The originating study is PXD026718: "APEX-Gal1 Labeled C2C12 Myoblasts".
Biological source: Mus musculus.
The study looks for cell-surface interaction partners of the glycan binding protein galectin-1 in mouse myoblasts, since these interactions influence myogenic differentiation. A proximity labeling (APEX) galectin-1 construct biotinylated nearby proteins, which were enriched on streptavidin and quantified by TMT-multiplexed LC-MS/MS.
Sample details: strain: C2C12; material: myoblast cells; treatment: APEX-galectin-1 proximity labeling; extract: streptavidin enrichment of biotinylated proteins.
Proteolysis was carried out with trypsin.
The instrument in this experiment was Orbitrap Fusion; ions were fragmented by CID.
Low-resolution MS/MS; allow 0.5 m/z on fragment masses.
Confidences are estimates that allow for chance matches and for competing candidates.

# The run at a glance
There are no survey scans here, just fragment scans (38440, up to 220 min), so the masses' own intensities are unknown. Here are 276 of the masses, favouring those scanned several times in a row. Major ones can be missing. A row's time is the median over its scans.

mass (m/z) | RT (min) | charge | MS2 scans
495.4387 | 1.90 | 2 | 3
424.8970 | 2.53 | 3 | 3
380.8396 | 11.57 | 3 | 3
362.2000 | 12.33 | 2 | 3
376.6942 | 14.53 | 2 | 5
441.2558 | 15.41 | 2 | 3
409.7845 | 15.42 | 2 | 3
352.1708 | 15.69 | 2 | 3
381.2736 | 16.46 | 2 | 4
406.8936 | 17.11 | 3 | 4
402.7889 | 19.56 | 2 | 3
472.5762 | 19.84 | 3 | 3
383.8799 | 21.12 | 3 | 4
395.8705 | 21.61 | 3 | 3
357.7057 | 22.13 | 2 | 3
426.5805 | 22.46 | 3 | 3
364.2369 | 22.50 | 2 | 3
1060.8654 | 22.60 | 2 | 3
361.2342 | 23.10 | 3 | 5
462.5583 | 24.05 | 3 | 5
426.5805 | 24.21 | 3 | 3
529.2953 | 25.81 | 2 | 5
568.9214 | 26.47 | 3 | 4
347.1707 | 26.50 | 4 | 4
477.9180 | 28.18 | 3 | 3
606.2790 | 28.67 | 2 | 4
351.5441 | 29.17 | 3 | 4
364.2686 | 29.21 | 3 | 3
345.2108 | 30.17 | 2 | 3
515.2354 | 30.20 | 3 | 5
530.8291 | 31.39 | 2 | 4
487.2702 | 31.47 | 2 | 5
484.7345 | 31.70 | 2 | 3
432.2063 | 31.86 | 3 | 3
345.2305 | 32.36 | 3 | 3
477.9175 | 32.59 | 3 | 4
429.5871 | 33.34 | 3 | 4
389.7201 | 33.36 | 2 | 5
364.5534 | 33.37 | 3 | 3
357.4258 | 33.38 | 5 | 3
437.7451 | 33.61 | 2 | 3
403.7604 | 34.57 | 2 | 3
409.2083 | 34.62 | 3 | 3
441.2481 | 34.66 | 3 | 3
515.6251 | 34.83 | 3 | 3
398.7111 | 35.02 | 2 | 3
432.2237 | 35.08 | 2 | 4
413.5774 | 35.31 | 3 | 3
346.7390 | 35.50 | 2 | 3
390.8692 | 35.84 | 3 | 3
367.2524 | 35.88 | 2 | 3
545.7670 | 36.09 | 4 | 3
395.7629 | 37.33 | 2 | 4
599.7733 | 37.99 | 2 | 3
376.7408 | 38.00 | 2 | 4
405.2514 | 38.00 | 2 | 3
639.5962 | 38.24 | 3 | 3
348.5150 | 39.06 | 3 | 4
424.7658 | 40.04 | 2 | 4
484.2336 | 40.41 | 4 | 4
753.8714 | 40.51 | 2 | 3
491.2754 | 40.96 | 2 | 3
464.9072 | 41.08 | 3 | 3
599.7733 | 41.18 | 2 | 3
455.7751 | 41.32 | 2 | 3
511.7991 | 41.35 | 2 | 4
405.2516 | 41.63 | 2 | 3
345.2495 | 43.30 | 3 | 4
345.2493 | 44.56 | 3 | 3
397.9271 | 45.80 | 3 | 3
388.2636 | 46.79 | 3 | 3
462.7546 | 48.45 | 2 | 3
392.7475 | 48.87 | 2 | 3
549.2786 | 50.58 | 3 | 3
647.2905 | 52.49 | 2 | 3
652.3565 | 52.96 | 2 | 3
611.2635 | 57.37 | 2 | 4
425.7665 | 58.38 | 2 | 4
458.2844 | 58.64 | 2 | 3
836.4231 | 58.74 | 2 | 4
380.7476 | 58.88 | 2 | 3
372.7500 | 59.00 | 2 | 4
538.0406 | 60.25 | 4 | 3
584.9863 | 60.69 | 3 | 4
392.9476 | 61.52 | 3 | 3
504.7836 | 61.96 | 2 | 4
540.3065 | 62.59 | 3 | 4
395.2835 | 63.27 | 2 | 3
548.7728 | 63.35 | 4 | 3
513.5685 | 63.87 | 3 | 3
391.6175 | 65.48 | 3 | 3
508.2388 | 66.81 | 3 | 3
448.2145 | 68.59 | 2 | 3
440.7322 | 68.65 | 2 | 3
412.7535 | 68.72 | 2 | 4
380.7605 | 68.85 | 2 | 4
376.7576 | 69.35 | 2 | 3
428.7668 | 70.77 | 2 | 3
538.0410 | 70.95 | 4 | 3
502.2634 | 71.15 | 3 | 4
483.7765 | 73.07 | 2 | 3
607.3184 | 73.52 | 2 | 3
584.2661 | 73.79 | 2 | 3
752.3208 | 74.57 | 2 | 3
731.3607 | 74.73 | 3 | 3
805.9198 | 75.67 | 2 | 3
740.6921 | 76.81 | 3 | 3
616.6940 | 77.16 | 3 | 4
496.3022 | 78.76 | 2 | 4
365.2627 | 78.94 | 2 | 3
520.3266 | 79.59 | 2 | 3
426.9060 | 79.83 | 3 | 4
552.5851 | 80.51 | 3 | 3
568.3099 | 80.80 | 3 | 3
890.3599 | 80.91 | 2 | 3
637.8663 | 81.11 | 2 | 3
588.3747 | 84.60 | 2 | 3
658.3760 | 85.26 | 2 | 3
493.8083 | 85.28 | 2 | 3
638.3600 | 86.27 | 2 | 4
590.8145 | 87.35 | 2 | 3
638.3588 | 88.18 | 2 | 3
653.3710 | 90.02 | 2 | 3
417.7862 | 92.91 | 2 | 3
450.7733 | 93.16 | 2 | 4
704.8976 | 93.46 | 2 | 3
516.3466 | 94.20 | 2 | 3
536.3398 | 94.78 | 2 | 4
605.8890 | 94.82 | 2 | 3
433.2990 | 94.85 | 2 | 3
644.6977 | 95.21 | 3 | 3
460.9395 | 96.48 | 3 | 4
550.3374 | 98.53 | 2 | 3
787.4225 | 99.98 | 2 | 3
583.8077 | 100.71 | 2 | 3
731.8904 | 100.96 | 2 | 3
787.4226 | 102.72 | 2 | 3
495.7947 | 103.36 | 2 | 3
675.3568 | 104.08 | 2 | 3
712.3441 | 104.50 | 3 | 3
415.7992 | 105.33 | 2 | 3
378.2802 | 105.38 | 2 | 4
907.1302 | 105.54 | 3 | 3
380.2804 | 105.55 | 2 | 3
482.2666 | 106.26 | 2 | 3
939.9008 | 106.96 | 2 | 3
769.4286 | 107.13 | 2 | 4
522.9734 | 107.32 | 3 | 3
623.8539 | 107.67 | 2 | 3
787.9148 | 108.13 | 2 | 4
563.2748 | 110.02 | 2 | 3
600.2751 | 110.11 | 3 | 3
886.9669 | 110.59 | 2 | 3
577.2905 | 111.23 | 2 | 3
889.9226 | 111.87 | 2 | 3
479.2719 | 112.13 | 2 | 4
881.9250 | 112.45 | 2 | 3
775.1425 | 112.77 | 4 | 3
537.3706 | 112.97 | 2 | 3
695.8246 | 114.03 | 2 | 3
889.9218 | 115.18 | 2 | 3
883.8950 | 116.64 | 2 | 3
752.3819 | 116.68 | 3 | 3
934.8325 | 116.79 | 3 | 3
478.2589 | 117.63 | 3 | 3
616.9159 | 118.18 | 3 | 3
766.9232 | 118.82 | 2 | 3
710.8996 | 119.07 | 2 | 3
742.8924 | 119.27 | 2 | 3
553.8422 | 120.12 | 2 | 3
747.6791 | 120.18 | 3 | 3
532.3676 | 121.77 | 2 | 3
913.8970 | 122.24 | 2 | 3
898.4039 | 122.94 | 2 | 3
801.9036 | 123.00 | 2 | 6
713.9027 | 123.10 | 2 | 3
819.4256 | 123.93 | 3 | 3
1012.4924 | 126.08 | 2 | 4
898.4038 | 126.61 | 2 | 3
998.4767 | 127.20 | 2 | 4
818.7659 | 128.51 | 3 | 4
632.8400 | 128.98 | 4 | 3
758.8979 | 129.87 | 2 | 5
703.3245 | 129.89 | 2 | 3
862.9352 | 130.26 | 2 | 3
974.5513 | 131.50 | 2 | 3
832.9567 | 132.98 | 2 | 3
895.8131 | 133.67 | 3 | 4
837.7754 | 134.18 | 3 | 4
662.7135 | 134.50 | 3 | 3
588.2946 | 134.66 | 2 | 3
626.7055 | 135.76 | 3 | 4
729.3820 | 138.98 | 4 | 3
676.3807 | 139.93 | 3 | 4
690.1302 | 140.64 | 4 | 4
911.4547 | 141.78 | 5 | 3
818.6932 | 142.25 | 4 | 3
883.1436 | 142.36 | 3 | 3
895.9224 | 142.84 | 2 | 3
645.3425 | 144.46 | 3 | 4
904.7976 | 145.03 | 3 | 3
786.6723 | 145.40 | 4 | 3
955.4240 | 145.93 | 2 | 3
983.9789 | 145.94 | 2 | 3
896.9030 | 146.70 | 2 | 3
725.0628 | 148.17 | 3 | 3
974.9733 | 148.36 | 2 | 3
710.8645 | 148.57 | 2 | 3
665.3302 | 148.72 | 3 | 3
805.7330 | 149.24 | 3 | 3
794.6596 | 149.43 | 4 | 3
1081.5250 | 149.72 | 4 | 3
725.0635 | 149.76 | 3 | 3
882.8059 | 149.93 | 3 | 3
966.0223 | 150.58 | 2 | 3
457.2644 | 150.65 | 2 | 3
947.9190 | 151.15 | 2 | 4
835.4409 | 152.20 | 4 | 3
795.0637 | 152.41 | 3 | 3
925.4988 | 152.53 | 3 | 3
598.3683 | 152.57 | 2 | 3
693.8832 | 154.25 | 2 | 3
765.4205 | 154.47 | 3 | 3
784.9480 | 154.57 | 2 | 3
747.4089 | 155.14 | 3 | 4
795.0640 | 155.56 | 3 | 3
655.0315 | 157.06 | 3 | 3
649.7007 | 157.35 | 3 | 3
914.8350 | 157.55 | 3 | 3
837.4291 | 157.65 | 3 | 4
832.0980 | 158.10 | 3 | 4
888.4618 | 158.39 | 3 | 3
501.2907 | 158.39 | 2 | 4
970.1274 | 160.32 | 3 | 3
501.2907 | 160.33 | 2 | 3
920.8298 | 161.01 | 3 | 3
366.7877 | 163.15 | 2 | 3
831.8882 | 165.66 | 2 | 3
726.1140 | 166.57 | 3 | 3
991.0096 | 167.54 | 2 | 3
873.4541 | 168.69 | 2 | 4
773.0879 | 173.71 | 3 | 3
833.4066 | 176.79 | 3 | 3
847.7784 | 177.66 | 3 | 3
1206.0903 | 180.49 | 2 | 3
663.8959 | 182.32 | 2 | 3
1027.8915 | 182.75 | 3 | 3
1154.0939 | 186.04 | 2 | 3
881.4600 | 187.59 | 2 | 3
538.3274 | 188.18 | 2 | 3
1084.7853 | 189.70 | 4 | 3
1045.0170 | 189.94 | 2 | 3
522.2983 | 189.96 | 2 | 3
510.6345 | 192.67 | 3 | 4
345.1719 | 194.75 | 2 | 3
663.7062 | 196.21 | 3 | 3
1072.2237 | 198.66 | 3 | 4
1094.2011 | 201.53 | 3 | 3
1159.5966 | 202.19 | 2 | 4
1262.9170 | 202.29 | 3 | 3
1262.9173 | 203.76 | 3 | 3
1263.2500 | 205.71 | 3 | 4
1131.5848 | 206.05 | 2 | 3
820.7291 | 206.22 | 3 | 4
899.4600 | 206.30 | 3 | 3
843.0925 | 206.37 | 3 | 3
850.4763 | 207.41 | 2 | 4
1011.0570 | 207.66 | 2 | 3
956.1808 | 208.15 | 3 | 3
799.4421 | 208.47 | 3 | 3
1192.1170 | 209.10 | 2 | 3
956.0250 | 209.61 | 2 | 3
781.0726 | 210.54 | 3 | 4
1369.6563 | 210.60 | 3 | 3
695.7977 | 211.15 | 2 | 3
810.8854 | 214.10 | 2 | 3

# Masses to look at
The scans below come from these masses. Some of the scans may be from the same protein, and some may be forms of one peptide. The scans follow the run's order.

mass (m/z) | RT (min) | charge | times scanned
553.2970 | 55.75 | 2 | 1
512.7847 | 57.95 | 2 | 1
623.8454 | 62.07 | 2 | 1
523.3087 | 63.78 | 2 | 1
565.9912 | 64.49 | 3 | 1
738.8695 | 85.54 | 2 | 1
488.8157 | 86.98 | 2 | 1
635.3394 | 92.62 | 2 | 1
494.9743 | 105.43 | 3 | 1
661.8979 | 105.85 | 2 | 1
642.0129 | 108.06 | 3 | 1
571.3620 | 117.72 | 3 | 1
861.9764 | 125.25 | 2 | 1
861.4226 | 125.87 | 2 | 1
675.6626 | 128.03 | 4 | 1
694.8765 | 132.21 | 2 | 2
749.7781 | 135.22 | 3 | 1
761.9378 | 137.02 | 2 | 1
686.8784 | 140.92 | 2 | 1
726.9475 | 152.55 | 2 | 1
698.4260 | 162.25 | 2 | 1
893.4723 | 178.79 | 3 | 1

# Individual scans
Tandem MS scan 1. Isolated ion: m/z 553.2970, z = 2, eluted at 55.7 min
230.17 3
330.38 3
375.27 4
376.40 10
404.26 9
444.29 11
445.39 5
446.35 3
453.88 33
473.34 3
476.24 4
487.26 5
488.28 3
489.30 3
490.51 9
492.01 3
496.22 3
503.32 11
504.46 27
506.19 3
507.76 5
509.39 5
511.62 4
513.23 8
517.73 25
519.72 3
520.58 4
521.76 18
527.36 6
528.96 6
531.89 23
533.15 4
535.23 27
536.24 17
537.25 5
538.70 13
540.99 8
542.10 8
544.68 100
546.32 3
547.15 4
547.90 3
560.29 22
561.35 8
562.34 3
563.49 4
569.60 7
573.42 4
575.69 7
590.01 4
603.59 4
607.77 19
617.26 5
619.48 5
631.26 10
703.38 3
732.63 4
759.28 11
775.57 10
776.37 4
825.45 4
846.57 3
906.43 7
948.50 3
Assignments:
544.68  p-H2O^2
376.40  y1
619.48  y3
846.57  y5
Leading candidate: MQNLNEK[+229.1629]
P(correct): 65%
From: Inhibitor of nuclear factor kappa-B kinase-interacting protein (Ikbip, Q9DBZ1), if the peptide is right

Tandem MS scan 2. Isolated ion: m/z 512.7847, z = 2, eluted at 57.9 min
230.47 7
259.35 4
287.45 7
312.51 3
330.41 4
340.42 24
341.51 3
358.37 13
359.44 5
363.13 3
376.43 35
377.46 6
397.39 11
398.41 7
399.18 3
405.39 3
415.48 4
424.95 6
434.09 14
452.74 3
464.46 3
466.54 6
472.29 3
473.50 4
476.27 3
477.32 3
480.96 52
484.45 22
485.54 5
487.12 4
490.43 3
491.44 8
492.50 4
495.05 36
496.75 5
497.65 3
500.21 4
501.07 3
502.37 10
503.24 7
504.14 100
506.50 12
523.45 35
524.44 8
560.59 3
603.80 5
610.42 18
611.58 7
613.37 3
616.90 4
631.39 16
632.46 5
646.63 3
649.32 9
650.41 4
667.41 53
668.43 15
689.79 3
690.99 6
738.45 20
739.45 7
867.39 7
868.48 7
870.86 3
Assignments:
504.14  p-H2O^2
667.41  y4
376.43  y1
523.45  y2
340.42  b5-H2O
484.45  y8^2 or b7-H2O
738.45  y5
610.42  y3
631.39  b8-H2O
668.43  y4 iso1
434.09  y7^2
358.37  b5 or y1-H2O
506.50  y2-NH3
397.39  b6-H2O
502.37  b7
649.32  b8
524.44  y2 iso1
739.45  y5 iso1
611.58  y3 iso1
377.46  y1 iso1
632.46  b8-H2O iso1
Leading candidate: GTGAAGSFK[+229.1629]
P(correct): 99%
From: Histone H1.1 (H1-1, P43275)

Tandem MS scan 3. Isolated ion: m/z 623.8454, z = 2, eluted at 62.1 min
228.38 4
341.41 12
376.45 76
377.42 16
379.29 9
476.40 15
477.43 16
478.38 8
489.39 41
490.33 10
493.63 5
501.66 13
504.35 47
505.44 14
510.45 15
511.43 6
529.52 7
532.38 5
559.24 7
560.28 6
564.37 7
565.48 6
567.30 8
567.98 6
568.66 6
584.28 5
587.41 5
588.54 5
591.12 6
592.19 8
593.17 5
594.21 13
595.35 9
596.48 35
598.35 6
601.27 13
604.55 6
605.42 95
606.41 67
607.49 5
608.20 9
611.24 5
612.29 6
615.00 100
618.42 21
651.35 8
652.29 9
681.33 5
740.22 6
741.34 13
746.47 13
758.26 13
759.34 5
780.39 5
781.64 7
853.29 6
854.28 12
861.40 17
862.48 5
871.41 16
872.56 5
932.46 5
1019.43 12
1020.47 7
Assignments:
615.00  p-H2O^2
376.45  y1
489.39  y2
618.42  y3
861.40  y5
377.42  y1 iso1
871.41  b8
510.45  y7^2
741.34  b7-NH3
746.47  y4
758.26  b7
601.27  a6 or y3-NH3
854.28  b8-NH3
1019.43  y7
490.33  y2 iso1
567.30  y8^2
1020.47  y7 iso1
612.29  b6-NH3
740.22  b7-H2O
853.29  b8-H2O
932.46  y6
611.24  b6-H2O
862.48  y5 iso1
872.56  b8 iso1
759.34  b7 iso1
Leading candidate: INSADQEIK[+229.1629]
P(correct): 99%
From: Inhibitor of nuclear factor kappa-B kinase-interacting protein (Ikbip, Q9DBZ1)

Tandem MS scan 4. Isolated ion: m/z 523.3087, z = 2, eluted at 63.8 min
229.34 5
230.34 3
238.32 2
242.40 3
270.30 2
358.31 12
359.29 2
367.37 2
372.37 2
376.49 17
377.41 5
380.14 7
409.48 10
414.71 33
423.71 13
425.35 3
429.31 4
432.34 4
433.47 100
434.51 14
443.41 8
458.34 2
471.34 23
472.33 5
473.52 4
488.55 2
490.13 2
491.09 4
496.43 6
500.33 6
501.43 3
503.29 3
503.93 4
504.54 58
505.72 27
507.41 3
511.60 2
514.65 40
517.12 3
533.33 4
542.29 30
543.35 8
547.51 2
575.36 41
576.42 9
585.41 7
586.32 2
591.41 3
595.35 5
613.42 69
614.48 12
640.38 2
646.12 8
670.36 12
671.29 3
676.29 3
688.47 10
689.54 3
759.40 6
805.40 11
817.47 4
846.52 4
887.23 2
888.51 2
Assignments:
433.47  y2
613.42  b6
504.54  y3
575.36  y4
514.65  p-H2O^2
542.29  b5
505.72  y3 iso1
471.34  b4
376.49  y1
434.51  y2 iso1
614.48  b6 iso1
670.36  b7
358.31  b3
409.48  y6^2
688.47  y5
576.42  y4 iso1
543.35  b5 iso1
472.33  b4 iso1
377.41  y1 iso1
229.34  b2
595.35  b6-H2O
817.47  y6
671.29  b7 iso1
689.54  y5 iso1
Leading candidate: VEEIAAGK[+229.1629]
P(correct): 99%
From: Large ribosomal subunit protein eL20 (Rpl18a, P62717)

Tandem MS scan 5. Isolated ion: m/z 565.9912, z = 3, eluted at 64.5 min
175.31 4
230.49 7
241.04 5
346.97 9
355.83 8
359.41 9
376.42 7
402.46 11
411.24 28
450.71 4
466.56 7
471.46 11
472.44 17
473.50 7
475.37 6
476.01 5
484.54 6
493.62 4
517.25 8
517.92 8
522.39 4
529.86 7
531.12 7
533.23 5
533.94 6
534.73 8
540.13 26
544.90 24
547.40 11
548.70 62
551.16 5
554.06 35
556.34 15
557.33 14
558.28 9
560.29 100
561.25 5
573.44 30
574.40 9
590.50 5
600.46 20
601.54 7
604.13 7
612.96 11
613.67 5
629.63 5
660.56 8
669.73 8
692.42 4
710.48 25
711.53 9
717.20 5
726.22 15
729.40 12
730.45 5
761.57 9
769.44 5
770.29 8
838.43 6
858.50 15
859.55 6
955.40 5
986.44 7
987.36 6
Assignments:
560.29  p-H2O^3
548.70  y9^2
573.44  y5
710.48  y6
600.46  b3
472.44  y4
726.22  b10^2
556.34  y5-NH3
858.50  b5
729.40  b4
471.46  b2
612.96  b8^2
359.41  y3
346.97  y6-H2O^2
761.57  b11^2
574.40  y5 iso1
669.73  b9^2 or y11^2
660.56  b9-H2O^2
355.83  y6^2
601.54  b3 iso1
473.50  y4 iso1
475.37  y8-H2O^2
859.55  b5 iso1
730.45  b4 iso1
175.31  y1
Leading candidate: K[+229.1629]LEEEQHTLLAR
P(correct): 95%
From: Inhibitor of nuclear factor kappa-B kinase-interacting protein (Ikbip, Q9DBZ1)

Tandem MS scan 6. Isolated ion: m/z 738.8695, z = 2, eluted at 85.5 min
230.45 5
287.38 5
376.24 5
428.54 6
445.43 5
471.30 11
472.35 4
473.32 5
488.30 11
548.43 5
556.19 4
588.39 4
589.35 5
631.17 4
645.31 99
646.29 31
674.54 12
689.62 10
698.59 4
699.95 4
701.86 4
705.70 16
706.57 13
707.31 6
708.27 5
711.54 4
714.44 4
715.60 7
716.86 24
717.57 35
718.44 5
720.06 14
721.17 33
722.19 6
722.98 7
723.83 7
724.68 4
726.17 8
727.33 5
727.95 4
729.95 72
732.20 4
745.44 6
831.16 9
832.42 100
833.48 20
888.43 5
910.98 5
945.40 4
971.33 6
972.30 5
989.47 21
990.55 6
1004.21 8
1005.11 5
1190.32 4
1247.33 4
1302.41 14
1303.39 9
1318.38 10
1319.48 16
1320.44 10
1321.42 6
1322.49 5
Assignments:
832.42  y8
645.31  b4
729.95  p-H2O^2
646.29  y6
989.47  b8
833.48  y8 iso1
488.30  y4
471.30  y4-NH3
990.55  b8 iso1
745.44  y7
888.43  b7
589.35  y5
473.32  b2
732.20  b5
714.44  b5-H2O
472.35  y4-NH3 iso1
Leading candidate: [+229.1629]-GWGDSVGTPSER
P(correct): 99%
From: Lysophosphatidylserine lipase ABHD12 (Abhd12, Q99LR1)

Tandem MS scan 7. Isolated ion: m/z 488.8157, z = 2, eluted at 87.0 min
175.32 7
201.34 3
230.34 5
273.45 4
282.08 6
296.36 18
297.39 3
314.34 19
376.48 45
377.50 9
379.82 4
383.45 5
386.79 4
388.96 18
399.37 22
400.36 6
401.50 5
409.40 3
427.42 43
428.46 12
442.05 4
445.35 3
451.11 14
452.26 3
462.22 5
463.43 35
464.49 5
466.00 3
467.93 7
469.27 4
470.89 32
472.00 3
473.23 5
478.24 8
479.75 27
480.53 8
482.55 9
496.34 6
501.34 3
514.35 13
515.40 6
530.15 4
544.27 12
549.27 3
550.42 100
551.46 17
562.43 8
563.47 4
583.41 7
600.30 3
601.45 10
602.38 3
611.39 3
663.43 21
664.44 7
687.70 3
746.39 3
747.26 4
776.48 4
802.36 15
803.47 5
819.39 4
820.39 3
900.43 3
Assignments:
550.42  y3
376.48  y1
427.42  b4
463.43  y2
479.75  p-H2O^2
399.37  a4
663.43  y4
314.34  b3
388.96  y5^2
296.36  b3-H2O
551.46  y3 iso1
514.35  b5
428.46  b4 iso1
601.45  b6
377.50  y1 iso1
583.41  b6-H2O
664.44  y4 iso1
496.34  b5-H2O
464.49  y2 iso1
201.34  b2
602.38  b6 iso1
409.40  b4-H2O
445.35  y2-H2O
Leading candidate: ISLISSK[+229.1629]
P(correct): 98%
From: Inhibitor of nuclear factor kappa-B kinase-interacting protein (Ikbip, Q9DBZ1)

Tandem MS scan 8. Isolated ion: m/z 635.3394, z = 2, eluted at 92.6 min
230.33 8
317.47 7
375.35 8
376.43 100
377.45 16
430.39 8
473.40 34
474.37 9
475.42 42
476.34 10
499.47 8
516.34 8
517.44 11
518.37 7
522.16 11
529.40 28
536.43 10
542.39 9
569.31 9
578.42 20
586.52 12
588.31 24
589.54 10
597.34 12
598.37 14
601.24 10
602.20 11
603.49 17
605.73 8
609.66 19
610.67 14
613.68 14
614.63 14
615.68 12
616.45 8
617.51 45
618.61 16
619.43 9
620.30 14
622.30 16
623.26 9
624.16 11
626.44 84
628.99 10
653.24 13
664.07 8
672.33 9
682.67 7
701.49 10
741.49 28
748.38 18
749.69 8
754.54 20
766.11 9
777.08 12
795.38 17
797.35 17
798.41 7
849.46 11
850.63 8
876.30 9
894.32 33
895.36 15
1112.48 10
Assignments:
376.43  y1
626.44  p-H2O^2
475.42  y2
894.32  b8
588.31  y3
748.38  y4
795.38  b7
377.45  y1 iso1
895.36  b8 iso1
849.46  y5
522.16  b5
476.34  y2 iso1
876.30  b8-H2O
850.63  y5 iso1
664.07  b6-H2O
Leading candidate: AYDATC[+57.0215]LVK[+229.1629]
P(correct): 99%
From: S-formylglutathione hydrolase (Esd, Q9R0P3)

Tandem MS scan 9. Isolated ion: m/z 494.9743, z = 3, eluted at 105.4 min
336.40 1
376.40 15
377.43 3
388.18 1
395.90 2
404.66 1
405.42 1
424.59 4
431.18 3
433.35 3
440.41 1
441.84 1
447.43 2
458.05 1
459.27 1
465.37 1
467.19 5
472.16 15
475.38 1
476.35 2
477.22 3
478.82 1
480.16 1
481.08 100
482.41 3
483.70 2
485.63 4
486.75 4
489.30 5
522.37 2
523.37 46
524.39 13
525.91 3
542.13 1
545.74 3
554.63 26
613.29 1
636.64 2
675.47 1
Assignments:
481.08  b7^2
523.37  y2
554.63  b8^2 or y8-H2O^2
376.40  y1
524.39  y2 iso1
424.59  b6^2
377.43  y1 iso1
Leading candidate: K[+229.1629]FVADGIFK[+229.1629]
P(correct): 65%
Other contenders: [+229.1629]-KFVADGIFK[+229.1629] 10%
The peaks do not settle the modification site.
From: Small ribosomal subunit protein uS3 (Rps3, P62908), if the peptide is right

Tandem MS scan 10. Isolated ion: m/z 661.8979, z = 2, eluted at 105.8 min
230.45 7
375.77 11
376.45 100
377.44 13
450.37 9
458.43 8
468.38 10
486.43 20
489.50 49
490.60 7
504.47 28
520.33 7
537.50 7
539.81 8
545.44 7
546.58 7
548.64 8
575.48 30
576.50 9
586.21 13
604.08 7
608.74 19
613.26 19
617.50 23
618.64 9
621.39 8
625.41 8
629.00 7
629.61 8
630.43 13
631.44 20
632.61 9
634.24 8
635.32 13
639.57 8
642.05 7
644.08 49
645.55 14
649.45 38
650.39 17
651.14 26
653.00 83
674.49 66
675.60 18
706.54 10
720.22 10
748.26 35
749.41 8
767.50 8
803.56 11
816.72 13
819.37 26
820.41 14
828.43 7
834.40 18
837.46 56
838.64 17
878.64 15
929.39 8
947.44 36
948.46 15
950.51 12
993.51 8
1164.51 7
Assignments:
376.45  y1
653.00  p-H2O^2
674.49  y4
837.46  y5
489.50  y2
649.45  b6
947.44  b9
617.50  y3
486.43  b5
631.44  b6-H2O
675.60  y4 iso1
834.40  b8
838.64  y5 iso1
650.39  b6 iso1
948.46  b9 iso1
377.44  y1 iso1
950.51  y6
468.38  b5-H2O
706.54  b7
632.61  b6-H2O iso1
618.64  y3 iso1
621.39  a6
929.39  b9-H2O
490.60  y2 iso1
Leading candidate: ASTLLYGQLK[+229.1629]
P(correct): 99%
From: DnaJ homolog subfamily C member 10 (Dnajc10, Q9DC23)

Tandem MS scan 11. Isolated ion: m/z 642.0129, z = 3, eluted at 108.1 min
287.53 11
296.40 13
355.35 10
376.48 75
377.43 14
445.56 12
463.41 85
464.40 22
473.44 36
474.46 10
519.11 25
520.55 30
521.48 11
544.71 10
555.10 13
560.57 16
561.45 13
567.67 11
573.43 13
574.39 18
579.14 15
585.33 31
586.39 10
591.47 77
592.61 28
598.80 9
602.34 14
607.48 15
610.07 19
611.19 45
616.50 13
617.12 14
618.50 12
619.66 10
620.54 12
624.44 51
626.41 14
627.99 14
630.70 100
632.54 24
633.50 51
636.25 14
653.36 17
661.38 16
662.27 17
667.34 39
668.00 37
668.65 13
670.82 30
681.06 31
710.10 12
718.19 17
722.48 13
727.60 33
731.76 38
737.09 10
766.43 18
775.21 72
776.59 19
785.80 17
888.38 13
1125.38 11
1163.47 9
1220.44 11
Assignments:
463.41  y2
591.47  y3
376.48  y1
775.21  b14^2
611.19  b11^2
667.34  b12^2
731.76  b13^2
585.33  b5
670.82  y10^2
592.61  y3 iso1
519.11  y7^2
464.40  y2 iso1
574.39  y3-NH3 or y8-H2O^2
785.80  y12^2
636.25  p-H2O^3
377.43  y1 iso1
722.48  b13-H2O^2
296.40  y3^2
573.43  y3-H2O or b10-H2O^2
888.38  b8
586.39  b5 iso1
355.35  b3
1163.47  b10
Leading candidate: LLQTESSEFQGLQSK[+229.1629]
P(correct): 99%
From: Inhibitor of nuclear factor kappa-B kinase-interacting protein (Ikbip, Q9DBZ1)

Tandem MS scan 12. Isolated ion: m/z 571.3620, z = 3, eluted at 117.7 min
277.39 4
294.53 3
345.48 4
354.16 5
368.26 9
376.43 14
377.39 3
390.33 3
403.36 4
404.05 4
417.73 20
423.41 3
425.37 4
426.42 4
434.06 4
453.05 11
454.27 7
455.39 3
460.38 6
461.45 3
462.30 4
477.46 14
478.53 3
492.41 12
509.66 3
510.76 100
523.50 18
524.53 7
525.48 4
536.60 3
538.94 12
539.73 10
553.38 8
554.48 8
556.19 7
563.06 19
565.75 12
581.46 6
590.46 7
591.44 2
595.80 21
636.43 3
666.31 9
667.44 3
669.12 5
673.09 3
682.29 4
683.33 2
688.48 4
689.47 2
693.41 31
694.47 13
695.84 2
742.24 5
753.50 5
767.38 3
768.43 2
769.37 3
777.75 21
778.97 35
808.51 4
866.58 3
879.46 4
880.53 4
Assignments:
510.76  b5^2
693.41  y4
595.80  b7^2
417.73  b3^2
523.50  y2
376.43  y1
694.47  y4 iso1
565.75  p-H2O^3
538.94  b6^2
453.05  b4^2
554.48  y8-H2O^2
524.53  y2 iso1
808.51  y5
377.39  y1 iso1
636.43  y3
Leading candidate: [+229.1629]-K[+229.1629]FVADGIFK[+229.1629]
P(correct): 99%
From: Small ribosomal subunit protein uS3 (Rps3, P62908)

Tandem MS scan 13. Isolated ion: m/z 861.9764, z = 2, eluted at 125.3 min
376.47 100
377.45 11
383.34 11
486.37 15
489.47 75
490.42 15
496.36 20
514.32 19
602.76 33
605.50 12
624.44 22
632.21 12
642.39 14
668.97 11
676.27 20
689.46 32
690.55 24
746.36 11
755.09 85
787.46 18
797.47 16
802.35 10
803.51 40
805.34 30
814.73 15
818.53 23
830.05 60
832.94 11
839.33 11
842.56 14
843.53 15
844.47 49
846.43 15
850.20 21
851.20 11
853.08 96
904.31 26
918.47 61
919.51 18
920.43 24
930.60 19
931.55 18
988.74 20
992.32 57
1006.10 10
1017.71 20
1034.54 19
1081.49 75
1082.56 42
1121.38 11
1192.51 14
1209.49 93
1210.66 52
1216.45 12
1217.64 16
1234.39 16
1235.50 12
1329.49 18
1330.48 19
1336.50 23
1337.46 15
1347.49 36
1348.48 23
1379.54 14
Assignments:
376.47  y1
853.08  p-H2O^2
1209.49  y8
755.09  y11^2
489.47  y2
1081.49  y7
918.47  y6
1210.66  y8 iso1
1082.56  y7 iso1
803.51  y5
1347.49  b12
689.46  y4
805.34  b7
920.43  b8
1348.48  b12 iso1
624.44  b6-H2O
496.36  b5-H2O
1034.54  b9
514.32  b5
919.51  y6 iso1
787.46  b7-H2O
1234.39  b11
1217.64  b11-NH3
490.42  y2 iso1
486.37  a5
1379.54  y10
642.39  b6
605.50  y8^2
1235.50  b11 iso1
1216.45  b11-H2O
1121.38  b10
377.45  y1 iso1
Leading candidate: TLEGIQYDNSLLK[+229.1629]
P(correct): 99%
From: Inhibitor of nuclear factor kappa-B kinase-interacting protein (Ikbip, Q9DBZ1)

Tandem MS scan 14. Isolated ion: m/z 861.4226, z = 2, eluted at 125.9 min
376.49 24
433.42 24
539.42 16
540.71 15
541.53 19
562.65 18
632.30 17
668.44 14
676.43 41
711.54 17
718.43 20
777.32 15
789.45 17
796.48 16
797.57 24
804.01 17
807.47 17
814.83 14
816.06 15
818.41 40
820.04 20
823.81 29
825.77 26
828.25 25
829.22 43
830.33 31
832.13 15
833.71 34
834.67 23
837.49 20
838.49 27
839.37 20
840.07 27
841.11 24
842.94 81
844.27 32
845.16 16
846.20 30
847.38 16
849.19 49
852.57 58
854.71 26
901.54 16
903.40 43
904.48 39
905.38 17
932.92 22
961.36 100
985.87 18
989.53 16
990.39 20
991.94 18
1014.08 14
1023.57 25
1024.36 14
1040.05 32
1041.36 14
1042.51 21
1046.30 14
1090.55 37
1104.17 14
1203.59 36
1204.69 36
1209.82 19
Assignments:
852.57  p-H2O^2
676.43  y4
818.41  b7
904.48  y6
1090.55  y7
1203.59  y8
433.42  y2
711.54  y10^2
905.38  y6 iso1
632.30  b6
789.45  y5
804.01  y12^2
Leading candidate: DGQAM[+15.9949]LWDLNEGK[+229.1629]
P(correct): 99%
From: Small ribosomal subunit protein RACK1 (Rack1, P68040)

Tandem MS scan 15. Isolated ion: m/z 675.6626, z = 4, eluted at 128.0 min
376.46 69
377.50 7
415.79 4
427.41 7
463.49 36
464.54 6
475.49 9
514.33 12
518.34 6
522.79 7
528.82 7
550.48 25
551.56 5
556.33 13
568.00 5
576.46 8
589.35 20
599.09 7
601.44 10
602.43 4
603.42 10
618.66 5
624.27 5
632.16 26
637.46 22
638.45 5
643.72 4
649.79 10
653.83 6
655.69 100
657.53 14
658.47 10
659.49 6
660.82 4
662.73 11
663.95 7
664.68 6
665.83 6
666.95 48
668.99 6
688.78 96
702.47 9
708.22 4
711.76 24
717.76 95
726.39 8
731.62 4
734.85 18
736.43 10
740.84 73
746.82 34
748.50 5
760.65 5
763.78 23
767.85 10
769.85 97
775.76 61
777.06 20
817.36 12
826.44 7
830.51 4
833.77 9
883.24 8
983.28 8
Assignments:
655.69  b15^3
688.78  b16^3
717.76  b17^3
376.46  y1
463.49  y2
746.82  b18^3
632.16  b14^3
550.48  y3
711.76  b10-H2O^2 or b17-H2O^3
637.46  y4
777.06  b11^2
589.35  b13^3
556.33  b12^3
736.43  y5
833.77  b12^2
883.24  b13^2
377.50  y1 iso1
464.54  y2 iso1
551.56  y3 iso1
638.45  y4 iso1
Leading candidate: K[+229.1629]K[+229.1629]PAGPSVSELIVQAVSSSK[+229.1629]
P(correct): 65%
Other contenders: [+229.1629]-KK[+229.1629]PAGPSVSELIVQAVSSSK[+229.1629] 10%
The peaks do not settle the modification site.
From: Histone H1.1 (H1-1, P43275), if the peptide is right

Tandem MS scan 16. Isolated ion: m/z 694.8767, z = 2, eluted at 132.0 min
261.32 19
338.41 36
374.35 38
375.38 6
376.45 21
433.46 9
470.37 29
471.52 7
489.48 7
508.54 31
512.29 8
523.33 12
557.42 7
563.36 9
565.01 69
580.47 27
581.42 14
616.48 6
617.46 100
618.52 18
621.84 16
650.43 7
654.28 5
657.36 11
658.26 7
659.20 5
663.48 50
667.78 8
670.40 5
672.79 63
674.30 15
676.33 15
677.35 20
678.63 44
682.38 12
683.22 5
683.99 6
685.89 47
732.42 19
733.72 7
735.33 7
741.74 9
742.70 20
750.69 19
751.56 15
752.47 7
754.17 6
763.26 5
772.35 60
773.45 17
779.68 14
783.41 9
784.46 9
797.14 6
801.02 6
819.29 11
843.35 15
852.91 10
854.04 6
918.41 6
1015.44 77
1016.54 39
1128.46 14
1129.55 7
Assignments:
617.46  y4
1015.44  y7
565.01  y8^2
772.35  b6
685.89  p-H2O^2
1016.54  y7 iso1
374.35  b3
508.54  y7^2
376.45  y1
261.32  b2
732.42  y5
618.52  y4 iso1
773.45  b6 iso1
1128.46  y8
657.36  b5
433.46  y2
1129.55  y8 iso1
375.38  b3 iso1
918.41  y6
Leading candidate: IM[+15.9949]LPWDPSGK[+229.1629]
P(correct): 99%
From: Small ribosomal subunit protein uS3 (Rps3, P62908)

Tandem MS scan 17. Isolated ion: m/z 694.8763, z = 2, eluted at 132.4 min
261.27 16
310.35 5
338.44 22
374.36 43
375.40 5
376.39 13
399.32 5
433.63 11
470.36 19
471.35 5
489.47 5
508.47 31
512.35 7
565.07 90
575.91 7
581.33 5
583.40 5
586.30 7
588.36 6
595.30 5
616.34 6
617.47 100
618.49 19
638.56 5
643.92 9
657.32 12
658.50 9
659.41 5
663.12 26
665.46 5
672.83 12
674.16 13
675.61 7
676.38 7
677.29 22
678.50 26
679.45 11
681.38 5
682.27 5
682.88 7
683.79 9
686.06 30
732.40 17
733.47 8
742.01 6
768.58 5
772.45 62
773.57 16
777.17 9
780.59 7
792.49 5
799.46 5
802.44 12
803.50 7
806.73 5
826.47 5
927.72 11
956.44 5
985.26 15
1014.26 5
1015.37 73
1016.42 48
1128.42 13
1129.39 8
Same precursor as scan 16 and at about the same time. The peaks in common include that scan's b5, b6, y1, y4, y5, y7, y7^2 and y8^2.
Assignments:
617.47  y4
565.07  y8^2
1015.37  y7
772.45  b6
1016.42  y7 iso1
374.36  b3
508.47  y7^2
686.06  p-H2O^2
618.49  y4 iso1
732.40  y5
261.27  b2
773.57  b6 iso1
376.39  y1
657.32  b5
733.47  y5 iso1
956.44  b8
375.40  b3 iso1
638.56  y9^2
Leading candidate: IM[+15.9949]LPWDPSGK[+229.1629]
P(correct): 99%
From: Small ribosomal subunit protein uS3 (Rps3, P62908)

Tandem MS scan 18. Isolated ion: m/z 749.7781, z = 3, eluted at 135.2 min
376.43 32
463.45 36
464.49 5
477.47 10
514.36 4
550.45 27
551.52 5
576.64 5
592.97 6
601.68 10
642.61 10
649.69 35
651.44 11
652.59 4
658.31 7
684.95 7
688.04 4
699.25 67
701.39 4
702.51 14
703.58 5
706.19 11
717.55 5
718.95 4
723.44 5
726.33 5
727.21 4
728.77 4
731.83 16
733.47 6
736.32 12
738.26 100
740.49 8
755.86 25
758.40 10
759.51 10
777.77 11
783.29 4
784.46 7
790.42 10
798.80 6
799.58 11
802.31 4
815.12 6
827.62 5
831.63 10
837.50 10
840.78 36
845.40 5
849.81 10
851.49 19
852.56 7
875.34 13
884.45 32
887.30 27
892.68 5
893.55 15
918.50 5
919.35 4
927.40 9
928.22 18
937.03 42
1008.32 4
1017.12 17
Assignments:
738.26  y5
699.25  b10^2
840.78  b13-H2O^2
463.45  y2
649.69  b9^2
376.43  y1
550.45  y3
755.86  b11^2
851.49  y6
651.44  y4
849.81  b13^2
852.56  y6 iso1
464.49  y2 iso1
551.52  y3 iso1
783.29  y10^2
652.59  y4 iso1
Leading candidate: IIVDELK[+229.1629]QEVISTSSK[+229.1629]
P(correct): 95%
From: Small ribosomal subunit protein RACK1 (Rack1, P68040)

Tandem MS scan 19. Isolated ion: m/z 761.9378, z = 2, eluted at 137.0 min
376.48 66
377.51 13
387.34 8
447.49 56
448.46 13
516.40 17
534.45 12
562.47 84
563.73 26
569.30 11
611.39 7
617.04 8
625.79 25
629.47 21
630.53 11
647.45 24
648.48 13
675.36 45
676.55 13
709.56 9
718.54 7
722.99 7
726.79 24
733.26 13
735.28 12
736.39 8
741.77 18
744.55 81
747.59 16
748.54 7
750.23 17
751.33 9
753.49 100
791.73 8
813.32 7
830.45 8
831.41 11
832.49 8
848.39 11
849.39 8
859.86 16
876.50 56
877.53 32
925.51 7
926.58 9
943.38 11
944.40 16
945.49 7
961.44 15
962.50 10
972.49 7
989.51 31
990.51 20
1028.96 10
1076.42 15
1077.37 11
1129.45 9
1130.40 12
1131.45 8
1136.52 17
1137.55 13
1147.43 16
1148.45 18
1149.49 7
Assignments:
562.47  y3
376.48  y1
876.50  y6
447.49  y2
675.36  y4
877.53  y6 iso1
989.51  y7
647.45  b6
629.47  b6-H2O
990.51  y7 iso1
1136.52  y8
516.40  b5-H2O
1147.43  b11
944.40  b9-NH3
1076.42  b10
961.44  b9
448.46  y2 iso1
1137.55  y8 iso1
676.55  y4 iso1
377.51  y1 iso1
648.48  b6 iso1
534.45  b5
848.39  b8
1077.37  b10 iso1
630.53  b6-H2O iso1
831.41  b8-NH3
962.50  b9 iso1
830.45  b8-H2O
387.34  b4
945.49  b9-NH3 iso1
718.54  y11^2
972.49  y7-NH3
Leading candidate: SSVLFLNSLDAK[+229.1629]
P(correct): 99%
From: DnaJ homolog subfamily C member 10 (Dnajc10, Q9DC23)

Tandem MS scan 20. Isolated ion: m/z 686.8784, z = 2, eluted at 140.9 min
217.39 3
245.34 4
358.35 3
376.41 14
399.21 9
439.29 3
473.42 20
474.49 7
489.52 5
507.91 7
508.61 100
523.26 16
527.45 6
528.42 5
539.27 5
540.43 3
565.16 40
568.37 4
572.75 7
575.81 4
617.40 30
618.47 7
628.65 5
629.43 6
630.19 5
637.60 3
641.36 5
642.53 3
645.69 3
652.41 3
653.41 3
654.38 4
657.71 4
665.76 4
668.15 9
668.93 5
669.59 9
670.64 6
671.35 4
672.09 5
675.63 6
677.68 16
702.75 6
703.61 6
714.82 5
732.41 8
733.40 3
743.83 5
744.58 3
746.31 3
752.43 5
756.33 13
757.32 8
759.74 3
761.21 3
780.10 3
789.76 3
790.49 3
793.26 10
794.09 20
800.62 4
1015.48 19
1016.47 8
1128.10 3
Compared with scan 17, the neutral mass is about 16.00 Da lighter. Shared peaks include scan 17's y1, y4, y5, y7, y7^2 and y8^2. Shifted by that mass: that scan's b5 to 641.36, b6 to 756.33.
Assignments:
508.61  y7^2
565.16  y8^2
617.40  y4
1015.48  y7
677.68  p-H2O^2
376.41  y1
756.33  b6
757.32  b6 iso1
1016.47  y7 iso1
732.41  y5
618.47  y4 iso1
641.36  b5
733.40  y5 iso1
Leading candidate: IMLPWDPSGK[+229.1629]
P(correct): 99%
From: Small ribosomal subunit protein uS3 (Rps3, P62908)

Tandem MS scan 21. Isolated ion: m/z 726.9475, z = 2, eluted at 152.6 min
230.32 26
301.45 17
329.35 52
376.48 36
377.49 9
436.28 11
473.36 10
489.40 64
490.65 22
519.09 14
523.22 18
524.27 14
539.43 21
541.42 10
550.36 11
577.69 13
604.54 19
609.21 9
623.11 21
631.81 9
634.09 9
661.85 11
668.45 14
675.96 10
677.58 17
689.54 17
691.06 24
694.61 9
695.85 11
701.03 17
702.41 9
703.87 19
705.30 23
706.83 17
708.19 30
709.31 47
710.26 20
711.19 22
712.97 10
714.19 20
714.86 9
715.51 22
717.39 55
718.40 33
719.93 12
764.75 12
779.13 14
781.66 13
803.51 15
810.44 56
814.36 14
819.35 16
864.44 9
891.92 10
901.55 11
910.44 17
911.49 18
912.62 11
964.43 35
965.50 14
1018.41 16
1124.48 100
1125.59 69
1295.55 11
Assignments:
1124.48  y7
1125.59  y7 iso1
489.40  y2
717.39  y4
329.35  b1
376.48  y1
964.43  b6
604.54  y3
301.45  a1
965.50  b6 iso1
864.44  y5
377.49  y1 iso1
Leading candidate: [+229.1629]-VPYFIDLK[+229.1629]
P(correct): 85%
From: Lysophosphatidylserine lipase ABHD12 (Abhd12, Q99LR1)

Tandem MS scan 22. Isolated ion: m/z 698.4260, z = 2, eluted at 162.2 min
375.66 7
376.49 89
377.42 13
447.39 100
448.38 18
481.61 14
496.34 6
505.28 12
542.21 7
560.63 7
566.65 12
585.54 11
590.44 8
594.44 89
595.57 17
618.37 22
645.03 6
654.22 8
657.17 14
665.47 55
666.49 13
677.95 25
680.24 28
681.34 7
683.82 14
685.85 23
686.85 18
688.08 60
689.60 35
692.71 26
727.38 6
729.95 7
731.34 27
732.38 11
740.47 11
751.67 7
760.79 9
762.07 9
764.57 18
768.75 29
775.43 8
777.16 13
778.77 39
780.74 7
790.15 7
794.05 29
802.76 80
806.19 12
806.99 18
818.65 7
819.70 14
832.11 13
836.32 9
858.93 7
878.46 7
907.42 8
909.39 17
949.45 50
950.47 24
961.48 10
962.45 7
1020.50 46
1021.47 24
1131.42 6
Assignments:
447.39  y2
376.49  y1
594.44  y3
802.76  b7
665.47  y4
949.45  b8
1020.50  b9
778.77  y5
689.60  p-H2O^2
731.34  b6
1021.47  b9 iso1
950.47  b8 iso1
618.37  b5
448.38  y2 iso1
595.57  y3 iso1
666.49  y4 iso1
377.42  y1 iso1
505.28  b4
732.38  b6 iso1
585.54  y8^2
590.44  a5
Leading candidate: ILYDILAFAK[+229.1629]
P(correct): 99%
From: DnaJ homolog subfamily C member 10 (Dnajc10, Q9DC23)

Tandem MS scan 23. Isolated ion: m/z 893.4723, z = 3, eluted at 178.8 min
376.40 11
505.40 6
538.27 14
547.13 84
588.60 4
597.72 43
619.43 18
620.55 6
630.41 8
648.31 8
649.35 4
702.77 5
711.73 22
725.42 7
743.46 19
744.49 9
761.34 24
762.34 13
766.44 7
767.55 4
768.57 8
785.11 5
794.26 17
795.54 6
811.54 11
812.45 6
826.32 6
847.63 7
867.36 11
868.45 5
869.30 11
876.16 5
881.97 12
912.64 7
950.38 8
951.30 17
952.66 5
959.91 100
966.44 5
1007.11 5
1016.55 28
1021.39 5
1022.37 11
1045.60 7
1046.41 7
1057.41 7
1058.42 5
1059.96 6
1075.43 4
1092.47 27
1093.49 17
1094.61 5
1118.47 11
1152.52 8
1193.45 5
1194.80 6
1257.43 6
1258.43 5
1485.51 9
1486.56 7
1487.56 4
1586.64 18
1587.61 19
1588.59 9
Assignments:
959.91  y15^2
547.13  y7^2
597.72  y8^2
1016.55  y16^2
1092.47  y7
761.34  b7
711.73  y10^2
743.46  b14^2
1587.61  b15 iso1
1586.64  b15
619.43  y3
794.26  b15^2
1093.49  y7 iso1
762.34  b7 iso1
867.36  y5
1118.47  y18^2
376.40  y1
811.54  y12^2
1485.51  b14
950.38  y15-H2O^2
648.31  b6
766.44  y4
1486.56  b14 iso1
1057.41  b10
620.55  y3 iso1
1257.43  b12
505.40  y2
1258.43  b12 iso1
868.45  y5 iso1
1058.42  b10 iso1
1007.11  y16-H2O^2
1193.45  y8
1021.39  b19-H2O^2
1075.43  y7-NH3
649.35  b6 iso1
767.55  y4 iso1
Leading candidate: SWGLGFLPQASIDLTPQTFNEK[+229.1629]
P(correct): 99%
From: DnaJ homolog subfamily C member 10 (Dnajc10, Q9DC23)

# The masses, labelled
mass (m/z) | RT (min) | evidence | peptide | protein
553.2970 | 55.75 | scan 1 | MQNLNEK[+229.1629] (uncertain) | Ikbip, if the peptide is right
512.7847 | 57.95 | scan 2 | GTGAAGSFK[+229.1629] | H1-1
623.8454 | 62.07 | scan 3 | INSADQEIK[+229.1629] | Ikbip
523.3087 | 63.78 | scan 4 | VEEIAAGK[+229.1629] | Rpl18a
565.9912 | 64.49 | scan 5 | K[+229.1629]LEEEQHTLLAR | Ikbip
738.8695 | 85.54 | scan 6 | [+229.1629]-GWGDSVGTPSER | Abhd12
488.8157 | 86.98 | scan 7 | ISLISSK[+229.1629] | Ikbip
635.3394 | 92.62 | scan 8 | AYDATC[+57.0215]LVK[+229.1629] | Esd
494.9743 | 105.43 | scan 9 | K[+229.1629]FVADGIFK[+229.1629] (uncertain) | Rps3, if the peptide is right
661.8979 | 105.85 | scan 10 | ASTLLYGQLK[+229.1629] | Dnajc10
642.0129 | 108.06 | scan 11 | LLQTESSEFQGLQSK[+229.1629] | Ikbip
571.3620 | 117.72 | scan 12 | [+229.1629]-K[+229.1629]FVADGIFK[+229.1629] | Rps3
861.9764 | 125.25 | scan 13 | TLEGIQYDNSLLK[+229.1629] | Ikbip
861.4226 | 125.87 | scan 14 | DGQAM[+15.9949]LWDLNEGK[+229.1629] | Rack1
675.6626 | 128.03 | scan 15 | K[+229.1629]K[+229.1629]PAGPSVSELIVQAVSSSK[+229.1629] (uncertain) | H1-1, if the peptide is right
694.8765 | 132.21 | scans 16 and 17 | IM[+15.9949]LPWDPSGK[+229.1629] | Rps3
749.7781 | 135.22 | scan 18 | IIVDELK[+229.1629]QEVISTSSK[+229.1629] | Rack1
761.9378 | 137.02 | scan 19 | SSVLFLNSLDAK[+229.1629] | Dnajc10
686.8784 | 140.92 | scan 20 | IMLPWDPSGK[+229.1629] | Rps3
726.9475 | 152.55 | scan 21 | [+229.1629]-VPYFIDLK[+229.1629] | Abhd12
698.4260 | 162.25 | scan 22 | ILYDILAFAK[+229.1629] | Dnajc10
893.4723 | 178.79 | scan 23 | SWGLGFLPQASIDLTPQTFNEK[+229.1629] | Dnajc10

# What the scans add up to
- Scans 3, 5, 7, 11 and 13: 5 peptides of Inhibitor of nuclear factor kappa-B kinase-interacting protein (Ikbip, Q9DBZ1). These scans cover residues 75-96, 185-193, 237-248 and 321-333 of its 373 residues. Scan 1 may belong here too.
- Scans 6 and 21: 2 peptides of Lysophosphatidylserine lipase ABHD12 (Abhd12, Q99LR1). These scans cover residues 108-115 and 207-218 of its 398 residues.
- Scans 10, 19, 22 and 23: 4 peptides of DnaJ homolog subfamily C member 10 (Dnajc10, Q9DC23). These scans cover residues 326-337, 439-448, 493-502 and 662-683 of its 793 residues.
- Scans 12, 16, 17 and 20: 2 peptides of Small ribosomal subunit protein uS3 (Rps3, P62908). These scans cover residues 10-18 and 188-197 of its 243 residues. Scan 9 may belong here too.
- Scans 14 and 18: 2 peptides of Small ribosomal subunit protein RACK1 (Rack1, P68040). These scans cover residues 213-225 and 265-280 of its 317 residues.